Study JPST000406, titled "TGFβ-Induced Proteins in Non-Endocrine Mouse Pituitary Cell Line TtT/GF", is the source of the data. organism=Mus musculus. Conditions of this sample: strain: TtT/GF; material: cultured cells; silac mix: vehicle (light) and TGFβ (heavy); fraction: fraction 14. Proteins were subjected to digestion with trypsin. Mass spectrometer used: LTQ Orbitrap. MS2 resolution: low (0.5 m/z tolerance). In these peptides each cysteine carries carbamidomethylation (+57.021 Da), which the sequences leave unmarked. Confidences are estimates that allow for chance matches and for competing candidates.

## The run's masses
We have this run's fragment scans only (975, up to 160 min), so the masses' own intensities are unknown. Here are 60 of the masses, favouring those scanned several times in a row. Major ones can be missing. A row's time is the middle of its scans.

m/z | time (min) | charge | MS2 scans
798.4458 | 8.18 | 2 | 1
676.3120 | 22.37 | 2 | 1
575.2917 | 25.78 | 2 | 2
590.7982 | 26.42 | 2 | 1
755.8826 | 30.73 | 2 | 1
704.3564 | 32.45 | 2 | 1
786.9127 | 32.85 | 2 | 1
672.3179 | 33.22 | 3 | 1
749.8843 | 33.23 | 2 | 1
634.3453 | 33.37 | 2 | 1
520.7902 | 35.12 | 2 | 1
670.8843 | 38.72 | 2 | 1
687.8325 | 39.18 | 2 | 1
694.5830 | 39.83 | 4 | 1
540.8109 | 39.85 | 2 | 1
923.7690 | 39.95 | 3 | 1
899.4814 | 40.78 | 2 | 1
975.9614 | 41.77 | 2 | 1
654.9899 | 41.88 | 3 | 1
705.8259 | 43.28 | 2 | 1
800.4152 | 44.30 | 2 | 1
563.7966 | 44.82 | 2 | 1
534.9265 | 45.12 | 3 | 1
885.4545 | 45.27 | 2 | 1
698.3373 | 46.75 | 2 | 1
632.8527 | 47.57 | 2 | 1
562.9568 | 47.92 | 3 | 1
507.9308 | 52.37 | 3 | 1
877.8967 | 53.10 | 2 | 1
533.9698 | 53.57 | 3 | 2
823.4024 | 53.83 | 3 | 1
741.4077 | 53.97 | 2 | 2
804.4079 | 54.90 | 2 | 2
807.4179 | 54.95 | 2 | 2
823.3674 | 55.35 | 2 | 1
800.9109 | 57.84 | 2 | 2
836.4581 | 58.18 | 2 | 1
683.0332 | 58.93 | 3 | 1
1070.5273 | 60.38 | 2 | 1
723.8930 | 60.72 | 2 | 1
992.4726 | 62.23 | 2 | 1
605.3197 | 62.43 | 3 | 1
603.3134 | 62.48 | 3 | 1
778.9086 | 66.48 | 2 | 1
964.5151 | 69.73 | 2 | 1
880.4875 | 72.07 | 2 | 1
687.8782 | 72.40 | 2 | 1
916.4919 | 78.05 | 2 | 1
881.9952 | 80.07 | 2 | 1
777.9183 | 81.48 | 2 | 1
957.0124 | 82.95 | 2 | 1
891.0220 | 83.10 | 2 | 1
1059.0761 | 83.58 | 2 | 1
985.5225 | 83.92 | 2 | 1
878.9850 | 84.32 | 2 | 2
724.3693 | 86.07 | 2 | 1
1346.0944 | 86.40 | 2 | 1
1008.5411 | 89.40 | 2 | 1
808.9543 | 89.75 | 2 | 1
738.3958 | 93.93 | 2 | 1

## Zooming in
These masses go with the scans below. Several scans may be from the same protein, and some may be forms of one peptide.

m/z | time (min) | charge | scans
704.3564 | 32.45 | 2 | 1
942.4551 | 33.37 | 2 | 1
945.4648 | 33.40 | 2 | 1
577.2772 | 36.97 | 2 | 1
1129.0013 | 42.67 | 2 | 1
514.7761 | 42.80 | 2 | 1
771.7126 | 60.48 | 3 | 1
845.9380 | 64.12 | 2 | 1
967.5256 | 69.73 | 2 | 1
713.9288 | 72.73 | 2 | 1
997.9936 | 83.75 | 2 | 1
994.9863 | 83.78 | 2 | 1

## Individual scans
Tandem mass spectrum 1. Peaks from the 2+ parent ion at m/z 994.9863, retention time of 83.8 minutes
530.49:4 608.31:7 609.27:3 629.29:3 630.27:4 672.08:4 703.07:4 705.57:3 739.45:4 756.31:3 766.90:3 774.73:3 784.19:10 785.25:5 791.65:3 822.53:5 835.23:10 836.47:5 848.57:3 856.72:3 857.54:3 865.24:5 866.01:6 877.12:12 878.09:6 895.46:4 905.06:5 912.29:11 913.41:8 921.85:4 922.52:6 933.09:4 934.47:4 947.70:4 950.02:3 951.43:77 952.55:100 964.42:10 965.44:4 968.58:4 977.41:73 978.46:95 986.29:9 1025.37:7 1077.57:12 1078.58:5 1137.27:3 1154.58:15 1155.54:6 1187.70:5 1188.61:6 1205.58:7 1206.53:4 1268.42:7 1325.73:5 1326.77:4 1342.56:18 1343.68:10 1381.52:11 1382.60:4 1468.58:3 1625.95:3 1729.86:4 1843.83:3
Annotated peaks:
y5: 608.31
y7 +NL: 835.23
y8 +E: 964.42
y9 +L: 1077.57
y10 +Q: 1205.58
y11 +H: 1342.56
y15^2+: 951.43
b6: 784.19
b7 +Q: 912.29
b8 +L: 1025.37
b9 +E: 1154.58
b10 +N: 1268.42
b11 +L: 1381.52
b12 +S: 1468.58
y10-H2O: 1187.70
y10-NH3: 1188.61
y14-H2O^2+: 877.12
b5-H2O: 629.29
b5-NH3: 630.27
y5 iso1: 609.27
b6 iso1: 785.25
b7 iso1: 913.41
y8 iso1: 965.44
y9 iso1: 1078.58
b9 iso1: 1155.54
y10 iso1: 1206.53
y11 iso1: 1343.68
b11 iso1: 1382.60
Call: SMQNWHQLENLSNFIK (confidence 99%)

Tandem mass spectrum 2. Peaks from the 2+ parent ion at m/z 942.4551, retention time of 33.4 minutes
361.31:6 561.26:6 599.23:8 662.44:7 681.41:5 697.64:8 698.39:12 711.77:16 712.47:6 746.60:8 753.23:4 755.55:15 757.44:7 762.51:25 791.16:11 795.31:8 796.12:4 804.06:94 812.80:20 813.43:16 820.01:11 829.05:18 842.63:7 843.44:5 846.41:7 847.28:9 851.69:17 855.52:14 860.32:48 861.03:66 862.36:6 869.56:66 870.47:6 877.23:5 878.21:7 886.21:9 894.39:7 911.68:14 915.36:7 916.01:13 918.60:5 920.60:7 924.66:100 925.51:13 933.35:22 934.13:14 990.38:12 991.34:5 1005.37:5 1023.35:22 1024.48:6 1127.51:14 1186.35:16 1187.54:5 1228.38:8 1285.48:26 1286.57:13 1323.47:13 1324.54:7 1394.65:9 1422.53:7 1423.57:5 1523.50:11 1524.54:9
Annotated peaks:
y3 +TIK: 361.31
y5 +AE: 561.26
y6 +H: 698.39
y8 +EY: 990.38
y9 +H: 1127.51
y10 +T: 1228.38
y11 +G: 1285.48
y12 +H: 1422.53
y12^2+: 711.77
y13^2+ +S: 755.55
y14^2+ +F: 829.05
b5: 599.23
b7 +GT: 757.44
b8 +H: 894.39
b9 +E: 1023.35
b10 +Y: 1186.35
b11 +H: 1323.47
b12 +A: 1394.65
b13 +E: 1523.50
b13^2+: 762.51
b14^2+ +T: 812.80
b15^2+ +I: 869.56
y14-H2O^2+: 820.01
b8-NH3: 877.23
b9-H2O: 1005.37
b15-H2O^2+: 860.32
precursor-H2O^2+: 933.35
y8 iso1: 991.34
b9 iso1: 1024.48
b10 iso1: 1187.54
y11 iso1: 1286.57
b11 iso1: 1324.54
y12 iso1: 1423.57
b13 iso1: 1524.54
Call: LNFSHGTHEYHAETIK (confidence 99%)

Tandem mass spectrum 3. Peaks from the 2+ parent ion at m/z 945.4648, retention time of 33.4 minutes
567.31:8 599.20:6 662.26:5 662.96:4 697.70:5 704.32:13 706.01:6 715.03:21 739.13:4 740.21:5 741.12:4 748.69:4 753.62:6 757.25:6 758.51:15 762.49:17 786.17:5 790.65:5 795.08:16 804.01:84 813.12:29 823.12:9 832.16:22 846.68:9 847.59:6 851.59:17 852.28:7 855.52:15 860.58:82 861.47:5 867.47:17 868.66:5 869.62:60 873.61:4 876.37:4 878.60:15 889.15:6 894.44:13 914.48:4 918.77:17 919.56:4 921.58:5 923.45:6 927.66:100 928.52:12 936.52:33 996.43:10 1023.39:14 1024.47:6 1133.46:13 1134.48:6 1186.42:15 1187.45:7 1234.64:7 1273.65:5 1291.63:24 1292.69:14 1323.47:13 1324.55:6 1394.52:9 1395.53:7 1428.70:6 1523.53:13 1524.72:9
Relative to scan 2, the neutral mass is about 6.02 Da heavier. The peaks in common include scan 2's b8, b9, b10, b11, b12, b13, b13^2+ and b15^2+. Shifted by that mass: scan 2's y5 to 567.31, y6 to 704.32, y8 to 996.43, y9 to 1133.46, y10 to 1234.64.
Annotated peaks:
y5: 567.31
y6 +H: 704.32
y7 +Y: 867.47
y8 +E: 996.43
y9 +H: 1133.46
y10 +T: 1234.64
y11 +G: 1291.63
y12 +H: 1428.70
y12^2+: 715.03
y13^2+ +S: 758.51
y14^2+ +F: 832.16
b5: 599.20
b7 +GT: 757.25
b8 +H: 894.44
b9 +E: 1023.39
b10 +Y: 1186.42
b11 +H: 1323.47
b12 +A: 1394.52
b13 +E: 1523.53
b13^2+: 762.49
b15^2+ +TI: 869.62
y11-H2O: 1273.65
b7-NH3: 740.21
b8-H2O: 876.37
b14-H2O^2+: 804.01
precursor-H2O^2+: 936.52
y7 iso1: 868.66
b9 iso1: 1024.47
y9 iso1: 1134.48
b10 iso1: 1187.45
y11 iso1: 1292.69
b11 iso1: 1324.55
b12 iso1: 1395.53
b13 iso1: 1524.72
Call: LNFSHGTHEYHAETIK(+6.02) (confidence 99%)

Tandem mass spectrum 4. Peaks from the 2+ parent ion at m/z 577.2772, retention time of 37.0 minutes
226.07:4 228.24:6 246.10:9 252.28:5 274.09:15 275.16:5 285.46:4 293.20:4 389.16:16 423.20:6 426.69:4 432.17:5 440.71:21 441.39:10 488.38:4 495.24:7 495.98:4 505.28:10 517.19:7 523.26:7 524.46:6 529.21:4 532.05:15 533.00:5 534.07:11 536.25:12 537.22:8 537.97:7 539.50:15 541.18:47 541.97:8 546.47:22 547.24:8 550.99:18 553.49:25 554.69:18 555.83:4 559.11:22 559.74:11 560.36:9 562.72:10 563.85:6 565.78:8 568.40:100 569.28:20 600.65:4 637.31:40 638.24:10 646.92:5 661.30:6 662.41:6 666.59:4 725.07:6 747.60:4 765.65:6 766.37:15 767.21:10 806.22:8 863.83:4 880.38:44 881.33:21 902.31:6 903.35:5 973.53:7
Annotated peaks:
y2 +AR(+6.02): 252.28
y3 +H: 389.16
y4 +F: 536.25
y5 +T: 637.31
y6 +E: 766.37
y7 +N: 880.38
y7^2+: 440.71
b2 +SW: 274.09
b4 +NE: 517.19
b7 +TFH: 902.31
b8 +A: 973.53
a2: 246.10
precursor-H2O^2+: 568.40
y5 iso1: 638.24
y7 iso1: 881.33
Call: SWNETFHAR(+6.02) (confidence 99%)

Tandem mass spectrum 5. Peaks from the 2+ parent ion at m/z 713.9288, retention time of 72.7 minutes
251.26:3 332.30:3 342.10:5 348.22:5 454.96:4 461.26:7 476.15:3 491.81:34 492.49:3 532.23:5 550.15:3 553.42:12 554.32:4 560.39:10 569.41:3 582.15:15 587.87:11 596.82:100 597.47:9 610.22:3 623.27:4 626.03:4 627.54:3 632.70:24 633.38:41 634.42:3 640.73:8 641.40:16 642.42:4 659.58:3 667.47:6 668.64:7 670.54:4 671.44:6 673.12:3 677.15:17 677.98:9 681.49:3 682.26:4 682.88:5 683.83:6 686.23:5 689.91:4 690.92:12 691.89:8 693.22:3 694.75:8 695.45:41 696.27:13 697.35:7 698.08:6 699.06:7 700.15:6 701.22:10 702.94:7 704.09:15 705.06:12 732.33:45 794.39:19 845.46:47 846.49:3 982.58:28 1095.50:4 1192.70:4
Annotated peaks:
y5: 633.38
y6 +V: 732.33
y7 +L: 845.46
y8 +H: 982.58
y8^2+: 491.81
y10 +PL: 1192.70
y10^2+: 596.82
y11^2+ +A: 632.70
b5: 582.15
b6 +L: 695.45
b7 +V: 794.39
y10-H2O^2+: 587.87
y5 iso1: 634.42
b6 iso1: 696.27
y7 iso1: 846.49
Call: YAPLHLVPLIER(+6.02) (confidence 99%)

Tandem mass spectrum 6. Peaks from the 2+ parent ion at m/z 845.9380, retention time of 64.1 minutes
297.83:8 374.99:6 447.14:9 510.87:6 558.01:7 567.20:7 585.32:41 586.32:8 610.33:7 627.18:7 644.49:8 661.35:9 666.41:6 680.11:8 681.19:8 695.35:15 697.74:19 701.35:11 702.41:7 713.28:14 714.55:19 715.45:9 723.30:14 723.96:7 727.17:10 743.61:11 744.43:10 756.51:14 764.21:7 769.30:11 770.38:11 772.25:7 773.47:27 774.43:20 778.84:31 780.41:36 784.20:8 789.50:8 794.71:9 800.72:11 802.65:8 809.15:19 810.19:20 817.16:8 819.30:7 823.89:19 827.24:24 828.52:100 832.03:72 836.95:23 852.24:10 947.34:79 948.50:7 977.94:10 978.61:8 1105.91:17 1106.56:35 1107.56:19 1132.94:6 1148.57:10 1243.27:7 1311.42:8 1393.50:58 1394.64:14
Annotated peaks:
y3 +ENL: 374.99
y5 +PI: 585.32
y6 +Q: 713.28
y8 +PH: 947.34
y11 +PYW: 1393.50
y12^2+ +Y: 778.84
b7: 978.61
b8 +Q: 1106.56
b11^2+ +PIE: 723.30
b12^2+ +N: 780.41
y6-H2O: 695.35
b5-NH3: 727.17
precursor-H2O^2+: 836.95
y5 iso1: 586.32
y8 iso1: 948.50
b8 iso1: 1107.56
y11 iso1: 1394.64
Call: K(+6.02)YPYWPHQPIENL (confidence 99%)

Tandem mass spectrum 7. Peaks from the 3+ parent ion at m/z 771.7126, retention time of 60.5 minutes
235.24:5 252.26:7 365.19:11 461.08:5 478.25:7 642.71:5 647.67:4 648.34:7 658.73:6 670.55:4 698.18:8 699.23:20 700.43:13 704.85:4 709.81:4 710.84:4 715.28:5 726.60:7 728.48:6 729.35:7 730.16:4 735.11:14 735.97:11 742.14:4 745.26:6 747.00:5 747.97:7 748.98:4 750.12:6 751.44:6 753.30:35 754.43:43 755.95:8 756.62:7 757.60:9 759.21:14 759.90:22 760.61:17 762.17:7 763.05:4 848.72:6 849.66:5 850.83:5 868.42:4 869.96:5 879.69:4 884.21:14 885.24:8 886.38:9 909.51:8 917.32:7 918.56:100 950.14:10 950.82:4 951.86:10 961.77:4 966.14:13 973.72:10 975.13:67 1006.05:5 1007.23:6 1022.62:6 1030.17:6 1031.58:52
Annotated peaks:
y8: 884.21
y12^2+: 698.18
y13^2+ +D: 755.95
y15^2+ +PM: 869.96
y17^2+ +LP: 975.13
y18^2+ +I: 1031.58
b2 +NH: 252.26
b3 +I: 365.19
b4 +L: 478.25
b13^2+: 759.21
b17^2+: 973.72
y17-H2O^2+: 966.14
y16^2+ or b8: 918.56
y8 iso1: 885.24
Call: NHILPPMDHCTISLQMGTNK(+6.02) (confidence 99%)

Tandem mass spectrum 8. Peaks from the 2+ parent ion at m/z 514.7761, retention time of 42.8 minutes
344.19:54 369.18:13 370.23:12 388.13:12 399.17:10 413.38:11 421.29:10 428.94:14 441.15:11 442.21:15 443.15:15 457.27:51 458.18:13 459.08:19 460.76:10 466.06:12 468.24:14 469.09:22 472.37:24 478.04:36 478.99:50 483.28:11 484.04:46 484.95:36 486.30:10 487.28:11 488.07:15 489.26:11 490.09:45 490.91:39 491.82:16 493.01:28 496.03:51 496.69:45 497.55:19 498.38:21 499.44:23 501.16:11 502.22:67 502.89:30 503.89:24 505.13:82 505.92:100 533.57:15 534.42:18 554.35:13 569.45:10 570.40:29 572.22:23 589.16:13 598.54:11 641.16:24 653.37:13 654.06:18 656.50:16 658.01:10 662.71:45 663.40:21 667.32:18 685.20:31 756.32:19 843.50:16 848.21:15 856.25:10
Annotated peaks:
y2 +YR(+6.02): 344.19
y3 +L: 457.27
y4 +L: 570.40
y6 +DA: 756.32
y7 +S: 843.50
b5: 388.13
b6 +A: 459.08
b7 +L: 572.22
b8 +L: 685.20
b6-H2O: 441.15
b8-H2O: 667.32
precursor-H2O^2+: 505.92
y3 iso1: 458.18
Call: GGASDALLYR(+6.02) (confidence 99%)

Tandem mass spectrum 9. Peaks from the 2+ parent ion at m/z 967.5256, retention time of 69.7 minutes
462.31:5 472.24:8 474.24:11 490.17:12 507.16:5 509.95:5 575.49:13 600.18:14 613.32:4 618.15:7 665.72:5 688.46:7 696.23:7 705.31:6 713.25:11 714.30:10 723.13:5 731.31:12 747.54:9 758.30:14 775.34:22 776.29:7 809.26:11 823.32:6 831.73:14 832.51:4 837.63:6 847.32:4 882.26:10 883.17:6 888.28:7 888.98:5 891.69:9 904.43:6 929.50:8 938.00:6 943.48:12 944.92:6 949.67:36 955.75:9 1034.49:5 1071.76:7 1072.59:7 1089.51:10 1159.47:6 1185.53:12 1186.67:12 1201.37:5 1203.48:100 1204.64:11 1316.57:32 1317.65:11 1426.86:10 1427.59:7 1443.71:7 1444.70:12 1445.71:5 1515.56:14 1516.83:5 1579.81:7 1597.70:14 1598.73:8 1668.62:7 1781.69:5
Annotated peaks:
y4: 474.24
y6 +IT: 688.46
y7 +S: 775.34
y8 +E: 904.43
y10 +QG: 1089.51
y11 +N: 1203.48
y12 +I: 1316.57
y13 +Q: 1444.70
y15^2+ +FA: 831.73
b5: 490.17
b6 +Q: 618.15
b7 +I: 731.31
b11: 1159.47
b15: 1597.70
b16 +A: 1668.62
b17 +L: 1781.69
y9-H2O: 943.48
y11-H2O: 1185.53
y13-NH3: 1427.59
b6-H2O: 600.18
b7-H2O: 713.25
b14-NH3: 1443.71
b15-H2O: 1579.81
a5: 462.31
b5-H2O or y9-H2O^2+: 472.24
y14^2+ or y7-NH3: 758.30
y7 iso1: 776.29
y11 iso1: 1204.64
y12 iso1: 1317.65
y13 iso1: 1445.71
b15 iso1: 1598.73
Call: SALFAQINQGESITHALK(+6.02) (confidence 99%)

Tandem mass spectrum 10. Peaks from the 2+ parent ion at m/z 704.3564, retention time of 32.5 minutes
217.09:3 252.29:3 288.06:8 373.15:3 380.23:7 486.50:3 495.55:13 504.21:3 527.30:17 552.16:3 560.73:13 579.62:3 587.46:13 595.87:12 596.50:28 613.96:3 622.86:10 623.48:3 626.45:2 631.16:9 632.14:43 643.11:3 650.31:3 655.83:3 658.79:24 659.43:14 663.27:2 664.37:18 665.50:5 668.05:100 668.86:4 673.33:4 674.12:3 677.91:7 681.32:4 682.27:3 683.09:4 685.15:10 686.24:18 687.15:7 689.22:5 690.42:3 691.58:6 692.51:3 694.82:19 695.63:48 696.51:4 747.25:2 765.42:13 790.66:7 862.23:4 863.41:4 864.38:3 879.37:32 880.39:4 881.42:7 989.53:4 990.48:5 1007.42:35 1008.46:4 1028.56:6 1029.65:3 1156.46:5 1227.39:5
Annotated peaks:
y2 +AR(+6.02): 252.29
y3 +Q: 380.23
y4 +F: 527.30
y5 +H: 664.37
y6 +T: 765.42
y7 +N: 879.37
y8 +Q: 1007.42
y9^2+ +I: 560.73
y10^2+ +A: 596.50
b2 +SE: 217.09
b3 +A: 288.06
b8: 881.42
b9 +F: 1028.56
b10 +Q: 1156.46
y8-H2O: 989.53
y8-NH3: 990.48
y8-H2O^2+: 495.55
y10-H2O^2+: 587.46
a4: 373.15
precursor-H2O^2+: 695.63
y5 iso1: 665.50
y7 iso1: 880.39
y8 iso1: 1008.46
b9 iso1: 1029.65
Call: SEAIQNTHFQAR(+6.02) (confidence 99%)

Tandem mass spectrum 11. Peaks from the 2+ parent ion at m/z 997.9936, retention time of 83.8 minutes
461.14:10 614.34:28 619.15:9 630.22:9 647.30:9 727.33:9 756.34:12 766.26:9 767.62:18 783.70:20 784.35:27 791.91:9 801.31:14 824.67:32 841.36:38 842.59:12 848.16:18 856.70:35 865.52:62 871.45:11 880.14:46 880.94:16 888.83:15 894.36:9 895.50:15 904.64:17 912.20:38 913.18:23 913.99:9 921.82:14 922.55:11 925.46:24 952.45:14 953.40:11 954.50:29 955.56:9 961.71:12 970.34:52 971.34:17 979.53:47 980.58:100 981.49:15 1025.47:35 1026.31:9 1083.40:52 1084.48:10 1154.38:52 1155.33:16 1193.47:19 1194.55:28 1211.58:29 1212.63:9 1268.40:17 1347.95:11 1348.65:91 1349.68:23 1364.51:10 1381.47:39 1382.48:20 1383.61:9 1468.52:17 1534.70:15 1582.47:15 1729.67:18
Against scan 1, this peptide measures about 6.01 Da heavier. Shared peaks include scan 1's b6, b7, b8, b9, b10, b11 and b12. Shifted by that mass: scan 1's y5 to 614.34, y7 to 841.36, y8 to 970.34, y9 to 1083.40, y10 to 1211.58.
Annotated peaks:
y5: 614.34
y6 +L: 727.33
y7 +N: 841.36
y8 +E: 970.34
y9 +L: 1083.40
y10 +Q: 1211.58
y11 +H: 1348.65
y12 +W: 1534.70
y13^2+ +N: 824.67
y14^2+ +Q: 888.83
y15^2+ +M: 954.50
b4: 461.14
b5 +W: 647.30
b6 +H: 784.35
b7 +Q: 912.20
b8 +L: 1025.47
b9 +E: 1154.38
b10 +N: 1268.40
b11 +L: 1381.47
b12 +S: 1468.52
b13 +N: 1582.47
b13^2+: 791.91
b14 +F: 1729.67
b14^2+: 865.52
y8-H2O: 952.45
y10-H2O: 1193.47
y10-NH3: 1194.55
b5-NH3: 630.22
b6-H2O: 766.26
b7-H2O: 894.36
b11-NH3: 1364.51
a5: 619.15
a6: 756.34
b7 iso1: 913.18
y8 iso1: 971.34
b8 iso1: 1026.31
y9 iso1: 1084.48
b9 iso1: 1155.33
y10 iso1: 1212.63
y11 iso1: 1349.68
b11 iso1: 1382.48
Call: SMQNWHQLENLSNFIK(+6.02) (confidence 99%)

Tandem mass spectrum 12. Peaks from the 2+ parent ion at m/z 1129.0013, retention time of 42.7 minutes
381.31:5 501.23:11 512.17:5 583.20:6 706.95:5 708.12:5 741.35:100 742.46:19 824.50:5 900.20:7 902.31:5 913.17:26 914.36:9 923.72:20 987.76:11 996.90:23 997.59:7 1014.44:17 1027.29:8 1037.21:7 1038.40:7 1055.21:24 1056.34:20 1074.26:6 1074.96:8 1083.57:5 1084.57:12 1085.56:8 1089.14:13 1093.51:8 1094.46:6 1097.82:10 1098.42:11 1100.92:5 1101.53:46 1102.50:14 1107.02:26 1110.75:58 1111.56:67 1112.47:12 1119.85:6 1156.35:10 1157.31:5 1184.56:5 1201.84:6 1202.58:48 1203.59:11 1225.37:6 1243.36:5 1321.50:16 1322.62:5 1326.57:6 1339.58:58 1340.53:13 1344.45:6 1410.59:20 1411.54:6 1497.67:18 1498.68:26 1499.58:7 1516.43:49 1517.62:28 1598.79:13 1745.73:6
Annotated peaks:
y3 +VTR(+6.02): 381.31
y4 +M: 512.17
y5 +A: 583.20
y7 +GT: 741.35
y9 +GD: 913.17
y10 +T: 1014.44
y11 +S: 1101.53
y12 +T: 1202.58
y13 +H: 1339.58
y14 +A: 1410.59
y15 +S: 1497.67
y16 +T: 1598.79
y18^2+ +SC: 923.72
y19^2+ +F: 996.90
b9: 1055.21
b10 +T: 1156.35
b11 +S: 1243.36
b12 +T: 1344.45
b14 +GD: 1516.43
b17 +GTA: 1745.73
y11-H2O: 1083.57
y11-NH3: 1084.57
y12-H2O: 1184.56
y13-H2O: 1321.50
b8-H2O: 900.20
b9-H2O: 1037.21
b11-H2O: 1225.37
b12-H2O: 1326.57
b14-H2O: 1498.68
a9: 1027.29
precursor-H2O^2+: 1119.85
y7 iso1: 742.46
y9 iso1: 914.36
b9 iso1: 1056.34
y11-NH3 iso1: 1085.56
y11 iso1: 1102.50
b10 iso1: 1157.31
y12 iso1: 1203.59
y13 iso1: 1340.53
y14 iso1: 1411.54
b14-H2O iso1: 1499.58
b14 iso1: 1517.62
Call: TYFSCTSAHTSTGDGTAMVTR(+6.02) (confidence 99%)

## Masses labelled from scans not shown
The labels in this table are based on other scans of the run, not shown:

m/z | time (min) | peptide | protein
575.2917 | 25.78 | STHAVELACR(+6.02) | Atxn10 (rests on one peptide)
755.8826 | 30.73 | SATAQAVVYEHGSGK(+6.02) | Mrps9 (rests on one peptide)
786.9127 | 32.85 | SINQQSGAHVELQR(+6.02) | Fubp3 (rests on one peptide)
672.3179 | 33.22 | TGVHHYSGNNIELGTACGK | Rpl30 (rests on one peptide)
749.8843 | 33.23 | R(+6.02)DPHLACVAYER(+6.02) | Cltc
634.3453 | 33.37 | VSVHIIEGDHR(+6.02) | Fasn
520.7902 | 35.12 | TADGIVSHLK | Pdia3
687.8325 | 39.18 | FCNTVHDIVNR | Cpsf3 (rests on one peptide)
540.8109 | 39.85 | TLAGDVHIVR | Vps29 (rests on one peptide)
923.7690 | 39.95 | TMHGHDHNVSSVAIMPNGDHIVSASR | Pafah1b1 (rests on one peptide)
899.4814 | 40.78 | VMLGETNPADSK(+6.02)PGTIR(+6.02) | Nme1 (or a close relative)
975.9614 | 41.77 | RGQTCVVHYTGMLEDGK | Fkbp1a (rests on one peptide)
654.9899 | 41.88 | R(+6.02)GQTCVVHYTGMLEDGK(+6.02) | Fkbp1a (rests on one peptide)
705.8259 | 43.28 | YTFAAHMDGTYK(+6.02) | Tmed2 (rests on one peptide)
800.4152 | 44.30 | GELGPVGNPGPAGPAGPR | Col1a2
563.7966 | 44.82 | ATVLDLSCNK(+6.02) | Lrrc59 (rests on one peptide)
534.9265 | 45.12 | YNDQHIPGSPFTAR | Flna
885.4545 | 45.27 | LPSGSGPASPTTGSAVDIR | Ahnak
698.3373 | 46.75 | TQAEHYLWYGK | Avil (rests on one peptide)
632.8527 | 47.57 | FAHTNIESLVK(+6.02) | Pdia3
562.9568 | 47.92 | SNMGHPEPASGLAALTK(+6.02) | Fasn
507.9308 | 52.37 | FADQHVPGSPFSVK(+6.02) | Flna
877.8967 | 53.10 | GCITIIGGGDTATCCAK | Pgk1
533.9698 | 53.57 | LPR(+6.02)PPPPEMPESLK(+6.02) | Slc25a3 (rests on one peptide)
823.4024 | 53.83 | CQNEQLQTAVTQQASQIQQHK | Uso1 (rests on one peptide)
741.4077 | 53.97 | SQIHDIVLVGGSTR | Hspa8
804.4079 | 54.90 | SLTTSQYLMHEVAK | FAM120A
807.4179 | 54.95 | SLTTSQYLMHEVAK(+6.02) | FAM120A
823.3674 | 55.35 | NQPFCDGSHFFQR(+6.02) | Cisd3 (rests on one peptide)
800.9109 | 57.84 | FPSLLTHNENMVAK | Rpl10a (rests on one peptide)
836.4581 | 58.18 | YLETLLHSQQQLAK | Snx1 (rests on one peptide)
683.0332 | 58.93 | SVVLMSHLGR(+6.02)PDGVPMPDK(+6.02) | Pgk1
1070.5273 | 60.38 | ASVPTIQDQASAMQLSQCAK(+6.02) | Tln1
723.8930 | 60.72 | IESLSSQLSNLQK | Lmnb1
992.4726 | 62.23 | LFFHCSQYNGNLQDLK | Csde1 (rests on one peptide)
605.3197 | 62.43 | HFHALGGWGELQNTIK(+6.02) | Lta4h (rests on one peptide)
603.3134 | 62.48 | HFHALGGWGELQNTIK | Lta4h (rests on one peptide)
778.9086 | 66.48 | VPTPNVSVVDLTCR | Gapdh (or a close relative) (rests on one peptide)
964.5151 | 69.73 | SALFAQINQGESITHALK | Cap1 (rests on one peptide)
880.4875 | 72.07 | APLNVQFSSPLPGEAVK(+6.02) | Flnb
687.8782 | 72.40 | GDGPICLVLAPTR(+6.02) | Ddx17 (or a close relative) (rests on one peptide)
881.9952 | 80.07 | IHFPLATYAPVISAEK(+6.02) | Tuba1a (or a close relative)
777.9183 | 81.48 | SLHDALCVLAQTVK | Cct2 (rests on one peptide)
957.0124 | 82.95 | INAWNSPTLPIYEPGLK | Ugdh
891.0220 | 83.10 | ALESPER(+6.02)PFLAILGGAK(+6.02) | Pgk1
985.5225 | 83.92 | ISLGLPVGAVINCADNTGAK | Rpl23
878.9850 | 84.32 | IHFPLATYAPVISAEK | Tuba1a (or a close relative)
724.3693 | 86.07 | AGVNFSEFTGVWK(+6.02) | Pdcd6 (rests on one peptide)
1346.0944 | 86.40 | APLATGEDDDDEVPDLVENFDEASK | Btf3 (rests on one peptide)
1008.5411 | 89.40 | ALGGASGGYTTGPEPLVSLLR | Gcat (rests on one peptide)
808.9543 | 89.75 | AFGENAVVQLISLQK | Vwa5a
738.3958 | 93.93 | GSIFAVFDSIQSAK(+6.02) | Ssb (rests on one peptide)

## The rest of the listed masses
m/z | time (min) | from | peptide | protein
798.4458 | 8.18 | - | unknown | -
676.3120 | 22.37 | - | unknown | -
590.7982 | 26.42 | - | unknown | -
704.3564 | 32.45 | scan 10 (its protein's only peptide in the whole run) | SEAIQNTHFQAR(+6.02) | Focad (rests on one peptide)
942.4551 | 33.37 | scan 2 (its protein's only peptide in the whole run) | LNFSHGTHEYHAETIK | Pkm (rests on one peptide)
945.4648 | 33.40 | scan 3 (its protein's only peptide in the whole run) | LNFSHGTHEYHAETIK(+6.02) | Pkm (rests on one peptide)
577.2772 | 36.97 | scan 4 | SWNETFHAR(+6.02) | Atp5pd
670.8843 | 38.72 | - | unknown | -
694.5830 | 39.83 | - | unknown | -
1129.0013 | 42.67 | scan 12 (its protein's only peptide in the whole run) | TYFSCTSAHTSTGDGTAMVTR(+6.02) | Sdha (rests on one peptide)
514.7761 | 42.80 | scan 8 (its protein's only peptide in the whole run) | GGASDALLYR(+6.02) | Cox7a2 (rests on one peptide)
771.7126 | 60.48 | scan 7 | NHILPPMDHCTISLQMGTNK(+6.02) | Cnn2
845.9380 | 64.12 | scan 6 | K(+6.02)YPYWPHQPIENL | Atp5pd
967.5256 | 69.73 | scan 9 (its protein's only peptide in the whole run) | SALFAQINQGESITHALK(+6.02) | Cap1 (rests on one peptide)
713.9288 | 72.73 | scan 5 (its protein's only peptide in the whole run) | YAPLHLVPLIER(+6.02) | Cyfip1 (or a close relative) (rests on one peptide)
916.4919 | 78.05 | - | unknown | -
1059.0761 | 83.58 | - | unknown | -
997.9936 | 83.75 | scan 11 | SMQNWHQLENLSNFIK(+6.02) | Cnn2
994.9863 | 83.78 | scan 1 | SMQNWHQLENLSNFIK | Cnn2

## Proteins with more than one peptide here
- Scans 1, 7 and 11: 2 peptides of Calponin-2 (Cnn2, Q08093). These scans cover residues 78-93 and 195-214 of its 305 residues.
- Scans 4 and 6: 2 peptides of ATP synthase peripheral stalk subunit d, mitochondrial (Atp5pd, Q9DCX2). These scans cover residues 33-41 and 149-161 of its 161 residues.